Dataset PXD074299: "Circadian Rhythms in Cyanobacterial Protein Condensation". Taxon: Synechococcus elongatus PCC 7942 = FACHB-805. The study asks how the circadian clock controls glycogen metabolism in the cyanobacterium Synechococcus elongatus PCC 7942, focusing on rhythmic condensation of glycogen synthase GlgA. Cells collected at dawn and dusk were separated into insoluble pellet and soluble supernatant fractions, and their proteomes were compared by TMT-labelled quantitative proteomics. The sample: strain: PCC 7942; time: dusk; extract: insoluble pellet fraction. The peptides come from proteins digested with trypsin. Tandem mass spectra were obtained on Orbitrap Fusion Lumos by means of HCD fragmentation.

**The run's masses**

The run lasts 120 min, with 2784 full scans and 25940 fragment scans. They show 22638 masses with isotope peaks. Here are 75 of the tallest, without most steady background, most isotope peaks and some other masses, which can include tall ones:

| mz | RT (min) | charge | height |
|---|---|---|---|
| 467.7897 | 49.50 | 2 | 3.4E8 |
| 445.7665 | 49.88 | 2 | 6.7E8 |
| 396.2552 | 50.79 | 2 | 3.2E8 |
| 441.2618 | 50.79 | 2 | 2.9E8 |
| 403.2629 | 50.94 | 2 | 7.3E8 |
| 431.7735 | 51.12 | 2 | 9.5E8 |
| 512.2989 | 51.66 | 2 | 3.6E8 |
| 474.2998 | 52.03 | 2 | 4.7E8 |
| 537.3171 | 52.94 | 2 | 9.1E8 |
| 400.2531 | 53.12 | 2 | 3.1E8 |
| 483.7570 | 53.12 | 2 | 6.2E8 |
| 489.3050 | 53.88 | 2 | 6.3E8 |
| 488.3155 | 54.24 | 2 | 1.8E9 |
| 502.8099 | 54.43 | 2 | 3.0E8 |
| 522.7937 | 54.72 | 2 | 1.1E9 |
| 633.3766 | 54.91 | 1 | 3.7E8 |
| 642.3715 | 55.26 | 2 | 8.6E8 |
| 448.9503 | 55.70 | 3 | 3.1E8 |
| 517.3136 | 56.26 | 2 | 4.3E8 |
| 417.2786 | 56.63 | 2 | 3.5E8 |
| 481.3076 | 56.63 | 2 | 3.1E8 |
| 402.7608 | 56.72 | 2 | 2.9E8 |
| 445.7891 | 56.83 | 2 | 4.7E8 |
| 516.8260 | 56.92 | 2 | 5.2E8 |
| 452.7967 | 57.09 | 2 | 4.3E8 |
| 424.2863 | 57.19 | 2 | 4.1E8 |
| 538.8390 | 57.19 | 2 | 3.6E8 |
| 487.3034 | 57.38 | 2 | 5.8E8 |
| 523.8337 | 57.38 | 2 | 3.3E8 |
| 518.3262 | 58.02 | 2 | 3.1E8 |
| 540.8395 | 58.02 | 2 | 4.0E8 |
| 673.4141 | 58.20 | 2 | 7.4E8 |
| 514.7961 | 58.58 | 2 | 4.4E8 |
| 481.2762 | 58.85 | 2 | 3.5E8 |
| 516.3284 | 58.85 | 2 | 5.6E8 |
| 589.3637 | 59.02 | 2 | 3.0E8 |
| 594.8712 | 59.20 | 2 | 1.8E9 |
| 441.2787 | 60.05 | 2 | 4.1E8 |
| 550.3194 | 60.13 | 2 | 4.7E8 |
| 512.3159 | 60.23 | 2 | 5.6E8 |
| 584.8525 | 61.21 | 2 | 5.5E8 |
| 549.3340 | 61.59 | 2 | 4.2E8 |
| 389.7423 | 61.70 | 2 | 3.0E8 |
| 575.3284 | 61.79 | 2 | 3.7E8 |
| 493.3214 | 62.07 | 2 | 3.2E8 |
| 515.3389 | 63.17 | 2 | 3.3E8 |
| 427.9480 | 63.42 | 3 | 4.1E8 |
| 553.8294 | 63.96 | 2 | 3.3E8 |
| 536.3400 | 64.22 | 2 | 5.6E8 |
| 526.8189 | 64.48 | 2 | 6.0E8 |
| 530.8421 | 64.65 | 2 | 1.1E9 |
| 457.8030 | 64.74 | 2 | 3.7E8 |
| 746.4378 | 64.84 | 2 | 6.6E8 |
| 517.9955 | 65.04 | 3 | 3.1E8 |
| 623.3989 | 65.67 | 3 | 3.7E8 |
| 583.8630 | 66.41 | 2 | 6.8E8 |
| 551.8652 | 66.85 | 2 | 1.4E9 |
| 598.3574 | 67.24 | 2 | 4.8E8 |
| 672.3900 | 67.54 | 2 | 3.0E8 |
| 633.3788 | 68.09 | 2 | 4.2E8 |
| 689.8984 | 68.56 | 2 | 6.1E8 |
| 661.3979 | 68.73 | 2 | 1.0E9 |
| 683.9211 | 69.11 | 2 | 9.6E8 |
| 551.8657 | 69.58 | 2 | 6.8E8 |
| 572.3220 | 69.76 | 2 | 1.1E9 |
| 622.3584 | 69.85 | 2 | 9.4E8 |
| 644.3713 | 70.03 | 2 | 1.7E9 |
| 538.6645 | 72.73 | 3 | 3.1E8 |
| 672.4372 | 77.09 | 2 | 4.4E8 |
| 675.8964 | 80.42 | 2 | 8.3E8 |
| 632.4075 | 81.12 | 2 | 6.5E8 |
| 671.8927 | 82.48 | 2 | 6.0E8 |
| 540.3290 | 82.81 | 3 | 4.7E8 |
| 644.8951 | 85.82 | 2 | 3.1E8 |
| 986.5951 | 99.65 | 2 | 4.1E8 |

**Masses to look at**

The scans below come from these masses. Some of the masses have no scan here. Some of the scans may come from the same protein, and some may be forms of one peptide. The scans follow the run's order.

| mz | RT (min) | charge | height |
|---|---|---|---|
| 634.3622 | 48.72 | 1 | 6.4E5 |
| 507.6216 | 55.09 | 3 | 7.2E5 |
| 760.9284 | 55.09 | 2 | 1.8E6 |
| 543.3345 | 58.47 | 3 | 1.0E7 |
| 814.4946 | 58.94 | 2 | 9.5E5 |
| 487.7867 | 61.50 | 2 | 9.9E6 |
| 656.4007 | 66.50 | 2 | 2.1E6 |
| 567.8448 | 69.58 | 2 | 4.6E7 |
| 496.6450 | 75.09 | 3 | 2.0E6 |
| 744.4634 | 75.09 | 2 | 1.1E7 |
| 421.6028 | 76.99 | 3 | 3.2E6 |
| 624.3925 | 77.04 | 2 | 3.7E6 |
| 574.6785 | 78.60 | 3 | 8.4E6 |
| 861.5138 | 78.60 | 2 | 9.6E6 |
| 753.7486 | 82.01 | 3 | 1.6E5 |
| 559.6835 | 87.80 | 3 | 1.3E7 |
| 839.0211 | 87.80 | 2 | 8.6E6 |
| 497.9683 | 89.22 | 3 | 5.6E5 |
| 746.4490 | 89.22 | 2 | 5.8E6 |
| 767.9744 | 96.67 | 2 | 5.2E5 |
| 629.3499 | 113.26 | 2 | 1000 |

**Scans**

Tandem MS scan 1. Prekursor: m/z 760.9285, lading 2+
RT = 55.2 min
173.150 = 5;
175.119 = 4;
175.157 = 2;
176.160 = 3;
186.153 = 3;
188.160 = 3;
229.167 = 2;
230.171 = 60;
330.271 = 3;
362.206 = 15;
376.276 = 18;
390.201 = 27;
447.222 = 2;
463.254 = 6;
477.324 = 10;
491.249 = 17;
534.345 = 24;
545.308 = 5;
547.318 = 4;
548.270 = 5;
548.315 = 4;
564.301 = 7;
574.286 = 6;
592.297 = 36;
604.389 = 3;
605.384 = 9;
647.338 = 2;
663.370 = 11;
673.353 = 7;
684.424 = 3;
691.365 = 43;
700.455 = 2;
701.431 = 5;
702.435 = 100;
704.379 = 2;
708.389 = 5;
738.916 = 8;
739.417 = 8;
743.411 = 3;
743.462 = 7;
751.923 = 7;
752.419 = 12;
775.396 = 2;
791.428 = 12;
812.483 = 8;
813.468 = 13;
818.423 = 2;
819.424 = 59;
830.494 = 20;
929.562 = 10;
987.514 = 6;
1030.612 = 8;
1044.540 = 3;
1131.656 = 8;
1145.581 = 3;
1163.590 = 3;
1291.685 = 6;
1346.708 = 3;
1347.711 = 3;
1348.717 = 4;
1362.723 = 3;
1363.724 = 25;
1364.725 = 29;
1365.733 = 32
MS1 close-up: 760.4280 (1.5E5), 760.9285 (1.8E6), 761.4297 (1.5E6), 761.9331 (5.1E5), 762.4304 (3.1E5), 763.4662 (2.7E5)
Candidate: (+229.16)-C(+57.02)TTVQPAGTK(+229.16) (0.99)
Fragment ions: {"376.276": "y1", "477.324": "y2", "534.345": "y3", "605.384": "y4", "702.435": "y5", "830.494": "y6", "929.562": "y7", "1030.612": "y8", "1131.656": "y9", "390.201": "b1", "491.249": "b2", "592.297": "b3", "691.365": "b4", "819.424": "b5", "987.514": "b7", "1044.540": "b8", "1145.581": "b9", "684.424": "y5-H2O", "812.483": "y6-H2O", "813.468": "y6-NH3", "574.286": "b3-H2O", "673.353": "b4-H2O", "362.206": "a1", "463.254": "a2", "564.301": "a3", "663.370": "a4", "791.428": "a5", "751.923": "precursor-H2O++", "752.419": "precursor-NH3++", "230.171": "cleaved tag"}

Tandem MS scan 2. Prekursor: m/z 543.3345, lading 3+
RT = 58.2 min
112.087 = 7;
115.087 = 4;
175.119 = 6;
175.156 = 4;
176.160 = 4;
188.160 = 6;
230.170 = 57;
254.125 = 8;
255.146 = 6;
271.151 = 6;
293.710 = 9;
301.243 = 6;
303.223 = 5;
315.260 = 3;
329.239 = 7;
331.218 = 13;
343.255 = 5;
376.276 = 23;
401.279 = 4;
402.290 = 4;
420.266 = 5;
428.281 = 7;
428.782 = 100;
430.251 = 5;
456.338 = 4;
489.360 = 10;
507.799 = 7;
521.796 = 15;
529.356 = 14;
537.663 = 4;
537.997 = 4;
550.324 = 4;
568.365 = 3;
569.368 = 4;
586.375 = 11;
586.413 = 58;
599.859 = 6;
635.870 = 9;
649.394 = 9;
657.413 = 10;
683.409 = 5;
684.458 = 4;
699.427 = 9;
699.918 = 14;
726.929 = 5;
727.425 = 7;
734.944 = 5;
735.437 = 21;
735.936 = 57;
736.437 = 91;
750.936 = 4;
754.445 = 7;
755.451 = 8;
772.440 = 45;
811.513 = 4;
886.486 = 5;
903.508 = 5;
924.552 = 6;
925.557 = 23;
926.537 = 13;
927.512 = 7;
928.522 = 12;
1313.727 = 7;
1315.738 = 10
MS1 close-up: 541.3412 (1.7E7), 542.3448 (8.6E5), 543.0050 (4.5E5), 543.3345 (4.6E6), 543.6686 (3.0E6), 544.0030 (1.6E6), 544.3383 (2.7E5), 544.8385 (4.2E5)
Candidate: (+229.16)-TVVGAN(+0.98)NRPLK(+229.16) (0.98)
Fragment ions: {"376.276": "y1", "489.360": "y2", "586.413": "y3", "293.710": "y3++", "428.782": "y5++", "550.324": "y8++", "599.859": "y9++", "649.394": "y10++", "331.218": "b1", "529.356": "b3", "586.375": "b4", "657.413": "b5", "772.440": "b6", "886.486": "b7", "521.796": "b8++", "420.266": "y5-NH3++", "568.365": "b4-H2O", "303.223": "a1", "402.290": "a2", "537.663": "precursor-NH3+++", "271.151": "NR internal", "112.087": "immonium R-NH3", "230.170": "cleaved tag", "537.997": "precursor-NH3+++ iso1"}

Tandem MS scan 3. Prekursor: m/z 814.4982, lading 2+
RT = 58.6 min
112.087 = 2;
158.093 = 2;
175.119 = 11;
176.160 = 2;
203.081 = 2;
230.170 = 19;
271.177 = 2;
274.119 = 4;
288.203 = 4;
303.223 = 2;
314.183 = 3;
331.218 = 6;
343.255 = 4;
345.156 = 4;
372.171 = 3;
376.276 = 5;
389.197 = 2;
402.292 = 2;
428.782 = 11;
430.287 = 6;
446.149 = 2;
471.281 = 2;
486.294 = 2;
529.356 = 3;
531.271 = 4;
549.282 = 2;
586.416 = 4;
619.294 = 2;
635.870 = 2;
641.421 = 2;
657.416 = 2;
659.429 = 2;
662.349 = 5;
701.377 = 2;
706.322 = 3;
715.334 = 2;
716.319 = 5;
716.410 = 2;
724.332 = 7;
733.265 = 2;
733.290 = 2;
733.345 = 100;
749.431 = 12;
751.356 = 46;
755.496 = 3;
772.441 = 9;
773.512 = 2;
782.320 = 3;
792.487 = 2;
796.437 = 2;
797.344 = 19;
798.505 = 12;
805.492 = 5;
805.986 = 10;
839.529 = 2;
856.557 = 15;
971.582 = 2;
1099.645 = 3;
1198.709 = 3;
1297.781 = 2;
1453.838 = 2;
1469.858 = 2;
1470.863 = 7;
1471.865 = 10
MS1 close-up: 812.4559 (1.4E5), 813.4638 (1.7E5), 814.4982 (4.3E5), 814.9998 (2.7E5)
Same neutral mass as scan 2, at another charge and at about the same time. Recurring here: that scan's b1, b3, b5, b6, y1, y3 and y5++.
Candidate: (+229.16)-TVVGAN(+0.98)NRPLK(+229.16) (0.99)
Fragment ions: {"376.276": "y1", "586.416": "y3", "856.557": "y5", "428.782": "y5++", "971.582": "y6", "486.294": "y6++", "1099.645": "y8", "1198.709": "y9", "1297.781": "y10", "331.218": "b1", "430.287": "b2", "529.356": "b3", "657.416": "b5", "772.441": "b6", "839.529": "y5-NH3", "303.223": "a1", "402.292": "a2", "805.492": "precursor-H2O++", "805.986": "precursor-NH3++", "112.087": "immonium R-NH3", "230.170": "cleaved tag"}

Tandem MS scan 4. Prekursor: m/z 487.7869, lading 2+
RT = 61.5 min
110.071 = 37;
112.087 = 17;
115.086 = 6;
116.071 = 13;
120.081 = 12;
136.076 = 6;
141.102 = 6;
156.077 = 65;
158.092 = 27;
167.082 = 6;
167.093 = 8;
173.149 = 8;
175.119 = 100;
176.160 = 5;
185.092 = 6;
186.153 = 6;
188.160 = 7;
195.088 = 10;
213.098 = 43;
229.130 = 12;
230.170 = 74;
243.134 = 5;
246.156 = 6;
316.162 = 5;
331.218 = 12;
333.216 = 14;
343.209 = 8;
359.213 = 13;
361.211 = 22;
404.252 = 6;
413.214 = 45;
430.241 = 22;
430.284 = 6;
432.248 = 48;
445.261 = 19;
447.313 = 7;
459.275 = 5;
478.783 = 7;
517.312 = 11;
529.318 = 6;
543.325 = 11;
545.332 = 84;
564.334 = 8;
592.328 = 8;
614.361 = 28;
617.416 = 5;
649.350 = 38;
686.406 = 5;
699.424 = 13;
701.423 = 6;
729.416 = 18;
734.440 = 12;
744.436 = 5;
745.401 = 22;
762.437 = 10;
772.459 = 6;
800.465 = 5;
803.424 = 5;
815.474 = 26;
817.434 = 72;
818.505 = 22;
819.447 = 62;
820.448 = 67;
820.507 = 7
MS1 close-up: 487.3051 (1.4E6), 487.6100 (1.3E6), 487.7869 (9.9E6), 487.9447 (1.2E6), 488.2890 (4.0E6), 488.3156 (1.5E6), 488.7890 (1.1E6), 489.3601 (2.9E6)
Candidate: (+229.16)-MALPSAR (0.99)
Fragment ions: {"175.119": "y1", "246.156": "y2", "430.241": "y4", "543.325": "y5", "614.361": "y6", "361.211": "b1", "432.248": "b2", "545.332": "b3", "729.416": "b5", "158.092": "y1-NH3", "229.130": "y2-NH3", "316.162": "y3-NH3", "413.214": "y4-NH3", "333.216": "a1", "404.252": "a2", "701.423": "a5", "478.783": "precursor-H2O++", "112.087": "immonium R-NH3", "230.170": "cleaved tag"}

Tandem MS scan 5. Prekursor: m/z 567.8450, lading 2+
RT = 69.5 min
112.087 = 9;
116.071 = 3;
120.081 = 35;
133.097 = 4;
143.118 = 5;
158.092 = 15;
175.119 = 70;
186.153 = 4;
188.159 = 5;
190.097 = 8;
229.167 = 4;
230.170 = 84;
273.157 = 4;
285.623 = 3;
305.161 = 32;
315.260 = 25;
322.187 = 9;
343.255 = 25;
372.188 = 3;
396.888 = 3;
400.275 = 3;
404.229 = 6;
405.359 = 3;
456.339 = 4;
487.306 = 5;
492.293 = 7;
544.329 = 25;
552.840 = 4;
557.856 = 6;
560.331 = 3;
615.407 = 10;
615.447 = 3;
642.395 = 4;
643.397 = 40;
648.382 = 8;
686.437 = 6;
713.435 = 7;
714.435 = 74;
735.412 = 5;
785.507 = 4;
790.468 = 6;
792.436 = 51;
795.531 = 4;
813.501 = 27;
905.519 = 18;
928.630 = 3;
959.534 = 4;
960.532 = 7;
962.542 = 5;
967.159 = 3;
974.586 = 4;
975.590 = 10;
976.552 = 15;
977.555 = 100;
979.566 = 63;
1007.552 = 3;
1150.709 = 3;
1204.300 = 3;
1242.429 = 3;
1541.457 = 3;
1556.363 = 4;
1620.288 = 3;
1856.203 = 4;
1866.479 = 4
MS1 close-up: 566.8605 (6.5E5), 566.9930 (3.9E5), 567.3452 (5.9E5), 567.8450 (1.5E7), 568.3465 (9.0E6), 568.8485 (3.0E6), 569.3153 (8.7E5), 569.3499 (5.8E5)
Candidate: (+229.16)-IGSGVAVFR (0.99)
Fragment ions: {"175.119": "y1", "322.187": "y2", "492.293": "y4", "648.382": "y6", "735.412": "y7", "792.436": "y8", "343.255": "b1", "400.275": "b2", "487.306": "b3", "544.329": "b4", "643.397": "b5", "714.435": "b6", "813.501": "b7", "158.092": "y1-NH3", "305.161": "y2-NH3", "404.229": "y3-NH3", "315.260": "a1", "615.407": "a5", "686.437": "a6", "785.507": "a7", "112.087": "immonium R-NH3", "120.081": "immonium F", "230.170": "cleaved tag"}

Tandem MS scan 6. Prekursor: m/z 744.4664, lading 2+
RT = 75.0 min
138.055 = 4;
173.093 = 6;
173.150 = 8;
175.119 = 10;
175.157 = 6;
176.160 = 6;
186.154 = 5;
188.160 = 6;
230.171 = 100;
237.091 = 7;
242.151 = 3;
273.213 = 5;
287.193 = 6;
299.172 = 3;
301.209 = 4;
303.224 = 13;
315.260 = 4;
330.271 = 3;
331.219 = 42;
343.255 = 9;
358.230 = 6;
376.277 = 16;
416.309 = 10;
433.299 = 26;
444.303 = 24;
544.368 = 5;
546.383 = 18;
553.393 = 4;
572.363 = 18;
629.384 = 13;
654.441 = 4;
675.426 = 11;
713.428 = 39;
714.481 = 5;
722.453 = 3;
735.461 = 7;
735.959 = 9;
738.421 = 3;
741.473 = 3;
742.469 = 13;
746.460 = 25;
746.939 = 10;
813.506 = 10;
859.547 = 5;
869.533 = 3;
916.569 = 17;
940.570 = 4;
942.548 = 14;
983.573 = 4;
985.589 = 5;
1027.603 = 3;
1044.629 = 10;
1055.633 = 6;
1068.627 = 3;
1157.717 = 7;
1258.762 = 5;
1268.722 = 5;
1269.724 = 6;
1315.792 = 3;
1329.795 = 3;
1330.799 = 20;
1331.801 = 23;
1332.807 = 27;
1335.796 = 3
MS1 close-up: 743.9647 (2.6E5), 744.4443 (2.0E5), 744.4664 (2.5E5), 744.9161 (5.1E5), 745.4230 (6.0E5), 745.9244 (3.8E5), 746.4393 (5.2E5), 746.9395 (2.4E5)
Candidate: (+229.16)-TIQGLAELGK(+229.16) (0.99)
Fragment ions: {"376.277": "y1", "433.299": "y2", "546.383": "y3", "675.426": "y4", "746.460": "y5", "859.547": "y6", "916.569": "y7", "1044.629": "y8", "1157.717": "y9", "331.219": "b1", "444.303": "b2", "572.363": "b3", "629.384": "b4", "742.469": "b5", "813.506": "b6", "942.548": "b7", "1055.633": "b8", "1027.603": "y8-NH3", "303.224": "a1", "416.309": "a2", "544.368": "a3", "714.481": "a5", "735.461": "precursor-H2O++", "735.959": "precursor-NH3++", "242.151": "IQ internal", "299.172": "IQG internal", "230.171": "cleaved tag"}

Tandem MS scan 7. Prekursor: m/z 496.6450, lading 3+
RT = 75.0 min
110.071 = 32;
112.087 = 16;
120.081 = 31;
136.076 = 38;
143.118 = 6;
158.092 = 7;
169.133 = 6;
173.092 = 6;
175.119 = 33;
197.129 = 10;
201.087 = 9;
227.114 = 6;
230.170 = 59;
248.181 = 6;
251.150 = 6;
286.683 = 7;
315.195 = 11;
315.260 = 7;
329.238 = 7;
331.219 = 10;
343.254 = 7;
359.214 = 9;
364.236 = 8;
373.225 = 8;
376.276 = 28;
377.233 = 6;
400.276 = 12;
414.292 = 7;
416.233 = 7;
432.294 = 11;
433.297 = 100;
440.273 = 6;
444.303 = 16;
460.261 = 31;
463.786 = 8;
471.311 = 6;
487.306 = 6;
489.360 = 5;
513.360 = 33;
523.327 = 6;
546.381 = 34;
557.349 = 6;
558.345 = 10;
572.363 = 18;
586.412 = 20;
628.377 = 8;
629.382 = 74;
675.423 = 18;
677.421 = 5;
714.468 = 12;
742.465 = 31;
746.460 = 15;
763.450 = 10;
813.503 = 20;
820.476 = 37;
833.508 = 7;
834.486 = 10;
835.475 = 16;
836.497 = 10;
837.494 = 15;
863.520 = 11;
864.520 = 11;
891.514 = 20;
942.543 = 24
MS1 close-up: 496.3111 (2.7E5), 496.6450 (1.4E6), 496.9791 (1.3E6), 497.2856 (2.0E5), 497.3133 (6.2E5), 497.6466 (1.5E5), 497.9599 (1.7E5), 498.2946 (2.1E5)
Same neutral mass as scan 6, in a different charge state and at about the same time. Shared peaks include scan 6's b5, b6, b7, y1, y2, y3, y4 and y5.
Candidate: (+229.16)-TIQGLAELGK(+229.16) (0.99)
Fragment ions: {"376.276": "y1", "433.297": "y2", "546.381": "y3", "675.423": "y4", "746.460": "y5", "331.219": "b1", "444.303": "b2", "572.363": "b3", "629.382": "b4", "742.465": "b5", "813.503": "b6", "942.543": "b7", "714.468": "a5", "230.170": "cleaved tag"}

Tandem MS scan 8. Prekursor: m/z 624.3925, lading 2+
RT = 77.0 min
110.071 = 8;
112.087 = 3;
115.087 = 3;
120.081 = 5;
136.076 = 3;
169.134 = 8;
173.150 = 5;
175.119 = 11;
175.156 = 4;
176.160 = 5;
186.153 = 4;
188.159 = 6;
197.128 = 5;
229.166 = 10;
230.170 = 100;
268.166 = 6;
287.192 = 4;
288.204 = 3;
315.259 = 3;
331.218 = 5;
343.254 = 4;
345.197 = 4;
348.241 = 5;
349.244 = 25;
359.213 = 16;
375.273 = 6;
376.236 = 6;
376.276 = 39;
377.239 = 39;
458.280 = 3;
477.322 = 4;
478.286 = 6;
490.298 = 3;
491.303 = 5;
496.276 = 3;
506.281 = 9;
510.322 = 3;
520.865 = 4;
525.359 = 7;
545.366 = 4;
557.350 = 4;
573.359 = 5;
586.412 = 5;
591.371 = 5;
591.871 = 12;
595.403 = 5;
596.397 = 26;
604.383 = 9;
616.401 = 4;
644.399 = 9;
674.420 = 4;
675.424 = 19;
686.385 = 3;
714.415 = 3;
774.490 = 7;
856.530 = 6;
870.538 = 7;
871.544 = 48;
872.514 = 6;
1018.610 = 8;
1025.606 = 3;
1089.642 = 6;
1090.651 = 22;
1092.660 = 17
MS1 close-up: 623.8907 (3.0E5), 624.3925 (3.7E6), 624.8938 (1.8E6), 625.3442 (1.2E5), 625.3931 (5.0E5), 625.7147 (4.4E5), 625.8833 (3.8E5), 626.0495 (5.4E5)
Candidate: (+229.16)-FPVALDK(+229.16) (0.99)
Fragment ions: {"376.276": "y1", "491.303": "y2", "604.383": "y3", "675.424": "y4", "774.490": "y5", "871.544": "y6", "377.239": "b1", "573.359": "b3", "644.399": "b4", "872.514": "b6", "349.244": "a1", "545.366": "a3", "616.401": "a4", "268.166": "PVA internal", "496.276": "PVALD internal", "120.081": "immonium F", "230.170": "cleaved tag"}

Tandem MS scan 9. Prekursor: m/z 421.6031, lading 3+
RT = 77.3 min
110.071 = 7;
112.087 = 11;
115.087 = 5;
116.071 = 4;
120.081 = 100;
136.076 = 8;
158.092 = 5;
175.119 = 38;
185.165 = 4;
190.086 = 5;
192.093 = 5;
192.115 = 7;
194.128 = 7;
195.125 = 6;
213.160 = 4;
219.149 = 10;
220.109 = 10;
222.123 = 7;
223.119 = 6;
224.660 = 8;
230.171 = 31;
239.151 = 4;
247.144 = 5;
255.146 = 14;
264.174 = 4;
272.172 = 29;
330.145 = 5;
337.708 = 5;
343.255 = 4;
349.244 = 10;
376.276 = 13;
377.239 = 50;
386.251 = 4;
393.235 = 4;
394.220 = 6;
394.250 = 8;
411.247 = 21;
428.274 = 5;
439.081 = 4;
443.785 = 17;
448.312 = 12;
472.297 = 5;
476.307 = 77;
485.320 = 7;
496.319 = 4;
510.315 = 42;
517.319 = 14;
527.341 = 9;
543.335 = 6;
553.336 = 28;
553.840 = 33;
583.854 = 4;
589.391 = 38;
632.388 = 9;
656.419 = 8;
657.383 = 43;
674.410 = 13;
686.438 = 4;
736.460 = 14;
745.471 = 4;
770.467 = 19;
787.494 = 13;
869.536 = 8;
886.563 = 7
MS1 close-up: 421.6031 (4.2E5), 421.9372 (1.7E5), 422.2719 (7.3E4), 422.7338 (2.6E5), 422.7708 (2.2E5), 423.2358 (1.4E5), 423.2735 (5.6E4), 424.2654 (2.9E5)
Candidate: (+229.16)-FVLFVRPR (0.99)
Fragment ions: {"175.119": "y1", "272.172": "y2", "428.274": "y3", "527.341": "y4", "264.174": "y4++", "674.410": "y5", "337.708": "y5++", "787.494": "y6", "394.250": "y6++", "886.563": "y7", "443.785": "y7++", "377.239": "b1", "476.307": "b2", "589.391": "b3", "736.460": "b4", "496.319": "b6++", "158.092": "y1-NH3", "255.146": "y2-NH3", "411.247": "y3-NH3", "510.315": "y4-NH3", "657.383": "y5-NH3", "770.467": "y6-NH3", "869.536": "y7-NH3", "349.244": "a1", "448.312": "a2", "185.165": "VL-CO internal", "213.160": "VL internal", "219.149": "FV-CO internal", "247.144": "FV internal", "112.087": "immonium R-NH3", "120.081": "immonium F", "230.171": "cleaved tag"}

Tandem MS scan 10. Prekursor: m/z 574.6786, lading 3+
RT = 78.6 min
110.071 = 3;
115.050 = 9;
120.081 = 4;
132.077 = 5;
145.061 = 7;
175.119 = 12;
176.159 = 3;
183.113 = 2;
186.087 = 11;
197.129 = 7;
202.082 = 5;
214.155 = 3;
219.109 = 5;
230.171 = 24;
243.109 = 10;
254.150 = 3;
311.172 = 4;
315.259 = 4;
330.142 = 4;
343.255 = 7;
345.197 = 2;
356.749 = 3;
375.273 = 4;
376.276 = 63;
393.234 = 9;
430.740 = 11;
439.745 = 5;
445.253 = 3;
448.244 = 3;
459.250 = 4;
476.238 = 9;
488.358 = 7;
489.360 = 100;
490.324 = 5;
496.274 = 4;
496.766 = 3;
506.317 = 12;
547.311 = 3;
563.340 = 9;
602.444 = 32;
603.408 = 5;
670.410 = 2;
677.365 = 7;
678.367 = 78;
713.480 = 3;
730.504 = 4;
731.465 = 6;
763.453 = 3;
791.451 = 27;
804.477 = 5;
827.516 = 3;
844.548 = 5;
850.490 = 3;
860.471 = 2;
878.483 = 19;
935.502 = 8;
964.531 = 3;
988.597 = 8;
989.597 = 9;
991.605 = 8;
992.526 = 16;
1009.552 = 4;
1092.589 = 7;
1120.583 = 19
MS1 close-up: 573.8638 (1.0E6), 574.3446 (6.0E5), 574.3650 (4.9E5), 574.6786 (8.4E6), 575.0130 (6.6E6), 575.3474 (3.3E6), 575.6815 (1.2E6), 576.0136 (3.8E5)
Candidate: (+229.16)-YLGDLSGGQILK(+229.16) (0.99)
Fragment ions: {"376.276": "y1", "489.360": "y2", "602.444": "y3", "730.504": "y4", "844.548": "y6", "393.234": "b1", "506.317": "b2", "563.340": "b3", "678.367": "b4", "791.451": "b5", "878.483": "b6", "935.502": "b7", "992.526": "b8", "1120.583": "b9", "713.480": "y4-NH3", "827.516": "y6-NH3", "860.471": "b6-H2O", "763.453": "a5", "850.490": "a6", "964.531": "a8", "1092.589": "a9", "115.050": "GG internal", "145.061": "SG internal", "186.087": "GQ internal", "202.082": "SGG internal", "243.109": "GGQ internal", "330.142": "SGGQ internal", "230.171": "cleaved tag"}

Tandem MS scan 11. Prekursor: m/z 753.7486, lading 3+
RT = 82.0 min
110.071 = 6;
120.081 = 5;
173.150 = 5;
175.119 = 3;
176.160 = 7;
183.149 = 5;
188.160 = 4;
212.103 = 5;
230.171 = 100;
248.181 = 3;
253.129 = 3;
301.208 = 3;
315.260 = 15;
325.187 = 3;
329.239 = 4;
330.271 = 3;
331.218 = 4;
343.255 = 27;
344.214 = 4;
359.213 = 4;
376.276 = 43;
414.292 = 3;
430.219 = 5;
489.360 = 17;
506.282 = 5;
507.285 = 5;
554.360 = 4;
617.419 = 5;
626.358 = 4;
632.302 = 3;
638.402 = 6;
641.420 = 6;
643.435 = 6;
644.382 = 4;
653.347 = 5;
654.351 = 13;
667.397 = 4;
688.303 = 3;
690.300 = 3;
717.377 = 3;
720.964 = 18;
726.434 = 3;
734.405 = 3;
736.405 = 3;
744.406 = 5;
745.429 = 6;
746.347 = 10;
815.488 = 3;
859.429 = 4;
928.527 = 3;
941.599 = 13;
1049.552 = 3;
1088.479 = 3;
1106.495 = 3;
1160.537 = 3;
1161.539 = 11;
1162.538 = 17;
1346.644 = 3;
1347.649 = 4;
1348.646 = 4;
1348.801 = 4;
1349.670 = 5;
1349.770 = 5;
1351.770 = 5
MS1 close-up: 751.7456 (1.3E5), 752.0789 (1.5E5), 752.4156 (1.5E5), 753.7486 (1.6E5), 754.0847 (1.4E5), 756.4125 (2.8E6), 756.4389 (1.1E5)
Candidate: (+229.16)-C(+57.02)GNANLC(+57.02)SVIPNLQLK(+229.16) (0.95)
Fragment ions: {"376.276": "y1", "489.360": "y2", "617.419": "y3", "941.599": "y6", "632.302": "b4", "746.347": "b5", "859.429": "b6", "1106.495": "b8", "1088.479": "b8-H2O", "325.187": "IPN internal", "230.171": "cleaved tag"}

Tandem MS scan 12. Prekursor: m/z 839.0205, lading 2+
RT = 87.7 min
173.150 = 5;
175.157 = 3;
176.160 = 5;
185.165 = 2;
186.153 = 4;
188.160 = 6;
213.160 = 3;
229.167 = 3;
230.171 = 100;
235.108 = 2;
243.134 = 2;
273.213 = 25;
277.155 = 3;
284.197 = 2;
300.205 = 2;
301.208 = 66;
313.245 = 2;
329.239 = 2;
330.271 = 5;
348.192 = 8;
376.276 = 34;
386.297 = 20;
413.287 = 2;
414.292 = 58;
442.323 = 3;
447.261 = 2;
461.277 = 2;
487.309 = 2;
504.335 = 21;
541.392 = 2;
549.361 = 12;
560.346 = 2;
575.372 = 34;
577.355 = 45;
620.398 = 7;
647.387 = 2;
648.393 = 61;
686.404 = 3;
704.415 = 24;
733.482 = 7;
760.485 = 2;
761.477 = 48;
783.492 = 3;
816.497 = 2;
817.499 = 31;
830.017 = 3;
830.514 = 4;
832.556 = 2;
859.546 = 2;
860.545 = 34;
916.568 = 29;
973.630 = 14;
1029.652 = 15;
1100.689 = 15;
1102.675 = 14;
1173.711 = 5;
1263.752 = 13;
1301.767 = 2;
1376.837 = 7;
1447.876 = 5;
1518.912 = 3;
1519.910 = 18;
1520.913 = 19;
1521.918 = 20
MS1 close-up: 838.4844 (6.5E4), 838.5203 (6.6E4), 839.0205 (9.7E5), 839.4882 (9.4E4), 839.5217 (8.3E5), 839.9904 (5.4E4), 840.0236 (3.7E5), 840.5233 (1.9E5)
Candidate: (+229.16)-ALYAIVLEAQK(+229.16) (0.99)
Fragment ions: {"376.276": "y1", "504.335": "y2", "575.372": "y3", "704.415": "y4", "817.499": "y5", "916.568": "y6", "1029.652": "y7", "1100.689": "y8", "1263.752": "y9", "1376.837": "y10", "301.208": "b1", "414.292": "b2", "577.355": "b3", "648.393": "b4", "761.477": "b5", "860.545": "b6", "973.630": "b7", "1102.675": "b8", "1173.711": "b9", "1301.767": "b10", "487.309": "y2-NH3", "686.404": "y4-H2O", "273.213": "a1", "386.297": "a2", "549.361": "a3", "620.398": "a4", "733.482": "a5", "832.556": "a6", "830.017": "precursor-H2O++", "830.514": "precursor-NH3++", "185.165": "IV-CO internal", "213.160": "IV internal", "235.108": "YA internal", "243.134": "LE internal", "277.155": "LY internal", "284.197": "AIV internal", "348.192": "LYA internal", "447.261": "YAIV internal", "461.277": "LYAI internal", "230.171": "cleaved tag"}

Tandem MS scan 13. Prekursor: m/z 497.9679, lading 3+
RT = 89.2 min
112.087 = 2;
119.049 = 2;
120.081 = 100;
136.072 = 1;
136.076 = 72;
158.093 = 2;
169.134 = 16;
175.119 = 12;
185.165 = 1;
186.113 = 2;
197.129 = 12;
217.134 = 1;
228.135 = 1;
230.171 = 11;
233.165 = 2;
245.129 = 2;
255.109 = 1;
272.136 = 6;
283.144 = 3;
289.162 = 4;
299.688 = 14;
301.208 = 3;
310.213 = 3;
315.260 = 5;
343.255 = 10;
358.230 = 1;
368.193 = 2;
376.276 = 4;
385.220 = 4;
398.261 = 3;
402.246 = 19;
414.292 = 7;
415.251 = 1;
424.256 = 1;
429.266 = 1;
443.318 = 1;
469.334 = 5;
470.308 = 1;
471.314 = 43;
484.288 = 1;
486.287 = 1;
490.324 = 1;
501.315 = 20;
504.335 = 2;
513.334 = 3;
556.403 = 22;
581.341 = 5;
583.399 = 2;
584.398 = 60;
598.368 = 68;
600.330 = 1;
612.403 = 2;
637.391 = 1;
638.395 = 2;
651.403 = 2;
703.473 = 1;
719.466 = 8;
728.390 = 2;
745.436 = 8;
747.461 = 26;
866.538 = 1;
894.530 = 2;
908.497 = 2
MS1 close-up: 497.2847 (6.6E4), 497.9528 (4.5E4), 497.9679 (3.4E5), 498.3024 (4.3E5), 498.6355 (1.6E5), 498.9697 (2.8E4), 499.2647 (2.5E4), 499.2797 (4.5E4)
Candidate: (+229.16)-IAGIYFPVLNR (0.99)
Fragment ions: {"175.119": "y1", "289.162": "y2", "402.246": "y3", "501.315": "y4", "598.368": "y5", "299.688": "y5++", "745.436": "y6", "908.497": "y7", "343.255": "b1", "414.292": "b2", "471.314": "b3", "584.398": "b4", "747.461": "b5", "894.530": "b6", "158.093": "y1-NH3", "272.136": "y2-NH3", "385.220": "y3-NH3", "484.288": "y4-NH3", "581.341": "y5-NH3", "315.260": "a1", "443.318": "a3", "556.403": "a4", "719.466": "a5", "866.538": "a6", "169.134": "PV-CO internal", "197.129": "PV internal", "217.134": "FP-CO internal", "228.135": "LN internal", "245.129": "FP internal", "310.213": "PVL internal", "424.256": "PVLN internal", "112.087": "immonium R-NH3", "120.081": "immonium F", "136.076": "immonium Y", "230.171": "cleaved tag"}

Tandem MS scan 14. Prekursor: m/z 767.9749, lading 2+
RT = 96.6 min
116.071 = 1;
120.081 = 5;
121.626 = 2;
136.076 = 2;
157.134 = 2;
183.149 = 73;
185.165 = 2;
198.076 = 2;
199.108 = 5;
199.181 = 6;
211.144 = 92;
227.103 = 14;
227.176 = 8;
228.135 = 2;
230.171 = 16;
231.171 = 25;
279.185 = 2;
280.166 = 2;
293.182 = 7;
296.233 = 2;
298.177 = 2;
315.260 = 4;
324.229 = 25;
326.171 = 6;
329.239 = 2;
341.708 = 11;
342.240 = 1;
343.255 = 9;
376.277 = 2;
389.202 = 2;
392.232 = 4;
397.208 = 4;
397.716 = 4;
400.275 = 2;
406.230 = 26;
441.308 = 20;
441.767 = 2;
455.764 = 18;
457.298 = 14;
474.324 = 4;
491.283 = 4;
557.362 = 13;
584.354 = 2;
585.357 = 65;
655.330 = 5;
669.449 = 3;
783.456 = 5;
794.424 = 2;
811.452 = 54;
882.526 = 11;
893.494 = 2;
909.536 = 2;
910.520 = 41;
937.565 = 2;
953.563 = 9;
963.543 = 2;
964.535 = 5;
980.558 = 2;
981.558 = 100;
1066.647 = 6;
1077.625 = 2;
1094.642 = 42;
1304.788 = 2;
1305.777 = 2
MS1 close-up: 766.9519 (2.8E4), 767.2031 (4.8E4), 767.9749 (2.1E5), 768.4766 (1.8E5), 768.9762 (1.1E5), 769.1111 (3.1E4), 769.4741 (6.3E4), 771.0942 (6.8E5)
Candidate: (+229.16)-LNQPEVAIPLLV (0.99)
Fragment ions: {"231.171": "y2", "441.308": "y4", "343.255": "b1", "457.298": "b2", "585.357": "b3", "811.452": "b5", "910.520": "b6", "981.558": "b7", "1094.642": "b8", "1304.788": "b10", "794.424": "b5-NH3", "893.494": "b6-NH3", "963.543": "b7-H2O", "964.535": "b7-NH3", "1077.625": "b8-NH3", "315.260": "a1", "557.362": "a3", "783.456": "a5", "882.526": "a6", "953.563": "a7", "1066.647": "a8", "183.149": "IP-CO internal", "199.108": "PE-CO internal", "199.181": "LL-CO internal", "211.144": "IP internal", "227.103": "PE internal", "227.176": "LL internal", "324.229": "IPL internal", "326.171": "PEV internal", "397.208": "PEVA internal", "230.171": "cleaved tag", "1305.777": "b10 iso1"}

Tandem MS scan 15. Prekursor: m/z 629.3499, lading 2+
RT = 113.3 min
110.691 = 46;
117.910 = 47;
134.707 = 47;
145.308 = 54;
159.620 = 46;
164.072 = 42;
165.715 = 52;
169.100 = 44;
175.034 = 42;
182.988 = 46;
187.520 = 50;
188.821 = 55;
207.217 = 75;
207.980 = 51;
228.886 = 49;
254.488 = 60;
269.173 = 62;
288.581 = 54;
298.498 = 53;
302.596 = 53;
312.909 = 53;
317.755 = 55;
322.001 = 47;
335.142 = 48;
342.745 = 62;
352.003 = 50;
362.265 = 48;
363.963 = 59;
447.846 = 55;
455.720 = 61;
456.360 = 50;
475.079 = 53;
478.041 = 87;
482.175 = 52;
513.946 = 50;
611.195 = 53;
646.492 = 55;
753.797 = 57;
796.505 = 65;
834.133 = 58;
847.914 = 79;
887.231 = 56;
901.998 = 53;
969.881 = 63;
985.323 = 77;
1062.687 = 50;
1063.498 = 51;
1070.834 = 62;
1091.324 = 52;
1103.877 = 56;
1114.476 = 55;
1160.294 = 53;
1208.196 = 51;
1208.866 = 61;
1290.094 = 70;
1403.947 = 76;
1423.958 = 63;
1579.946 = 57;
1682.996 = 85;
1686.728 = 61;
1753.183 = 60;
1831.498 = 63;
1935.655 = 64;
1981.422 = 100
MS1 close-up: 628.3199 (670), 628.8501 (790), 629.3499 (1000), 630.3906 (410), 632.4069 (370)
Candidate: unassigned

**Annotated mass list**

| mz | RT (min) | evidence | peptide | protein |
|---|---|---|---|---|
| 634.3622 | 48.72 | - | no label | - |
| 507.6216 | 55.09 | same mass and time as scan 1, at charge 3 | (+229.16)-C(+57.02)TTVQPAGTK(+229.16) | Protein splicing (Intein) site (Q31MT0) |
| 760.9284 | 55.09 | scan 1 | (+229.16)-C(+57.02)TTVQPAGTK(+229.16) | Protein splicing (Intein) site (Q31MT0) |
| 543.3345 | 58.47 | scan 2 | (+229.16)-TVVGAN(+0.98)NRPLK(+229.16) | rpoC1 |
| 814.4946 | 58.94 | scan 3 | (+229.16)-TVVGAN(+0.98)NRPLK(+229.16) | rpoC1 |
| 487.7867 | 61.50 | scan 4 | (+229.16)-MALPSAR | clpP2 |
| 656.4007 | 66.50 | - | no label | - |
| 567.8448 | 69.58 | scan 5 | (+229.16)-IGSGVAVFR | Xaa-Pro aminopeptidase (Q31S62) |
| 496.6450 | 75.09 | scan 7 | (+229.16)-TIQGLAELGK(+229.16) | Protein splicing (Intein) site (Q31MT0) |
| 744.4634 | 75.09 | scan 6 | (+229.16)-TIQGLAELGK(+229.16) | Protein splicing (Intein) site (Q31MT0) |
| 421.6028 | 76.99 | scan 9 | (+229.16)-FVLFVRPR | Xaa-Pro aminopeptidase (Q31S62) |
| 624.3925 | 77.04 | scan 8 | (+229.16)-FPVALDK(+229.16) | Uncharacterized protein SEE0036 (Q8KPQ8) |
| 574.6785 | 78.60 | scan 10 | (+229.16)-YLGDLSGGQILK(+229.16) | heme oxygenase (biliverdin-producing) (Q9Z3G6) |
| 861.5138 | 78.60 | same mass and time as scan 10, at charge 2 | (+229.16)-YLGDLSGGQILK(+229.16) | heme oxygenase (biliverdin-producing) (Q9Z3G6) |
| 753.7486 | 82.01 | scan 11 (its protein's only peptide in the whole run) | (+229.16)-C(+57.02)GNANLC(+57.02)SVIPNLQLK(+229.16) | leu1 (rests on one peptide) |
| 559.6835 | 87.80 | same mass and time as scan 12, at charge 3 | (+229.16)-ALYAIVLEAQK(+229.16) | Xaa-Pro aminopeptidase (Q31S62) |
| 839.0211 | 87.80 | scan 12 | (+229.16)-ALYAIVLEAQK(+229.16) | Xaa-Pro aminopeptidase (Q31S62) |
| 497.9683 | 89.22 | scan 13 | (+229.16)-IAGIYFPVLNR | heme oxygenase (biliverdin-producing) (Q9Z3G6) |
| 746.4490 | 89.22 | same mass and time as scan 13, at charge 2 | (+229.16)-IAGIYFPVLNR | heme oxygenase (biliverdin-producing) (Q9Z3G6) |
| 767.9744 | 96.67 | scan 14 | (+229.16)-LNQPEVAIPLLV | Uncharacterized protein SEE0036 (Q8KPQ8) |
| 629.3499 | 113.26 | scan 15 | no label | - |

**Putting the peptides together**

- Scans 1, 6 and 7: 2 peptides of Protein splicing (Intein) site (Synpcc7942_1609, Q31MT0). These scans cover residues 47-56 and 912-921 of its 1137 residues.
- Scans 5, 9 and 12: 3 peptides of Xaa-Pro aminopeptidase (Synpcc7942_0075, Q31S62). These scans cover residues 19-27, 71-78 and 285-295 of its 437 residues.
- Scans 8 and 14: 2 peptides of Uncharacterized protein SEE0036 (SEE0036, Q8KPQ8). These scans cover residues 114-120 and 178-189 of its 247 residues.
- Scans 10 and 13: 2 peptides of heme oxygenase (biliverdin-producing) (Synpcc7942_1858, Q9Z3G6). These scans cover residues 66-76 and 128-139 of its 238 residues.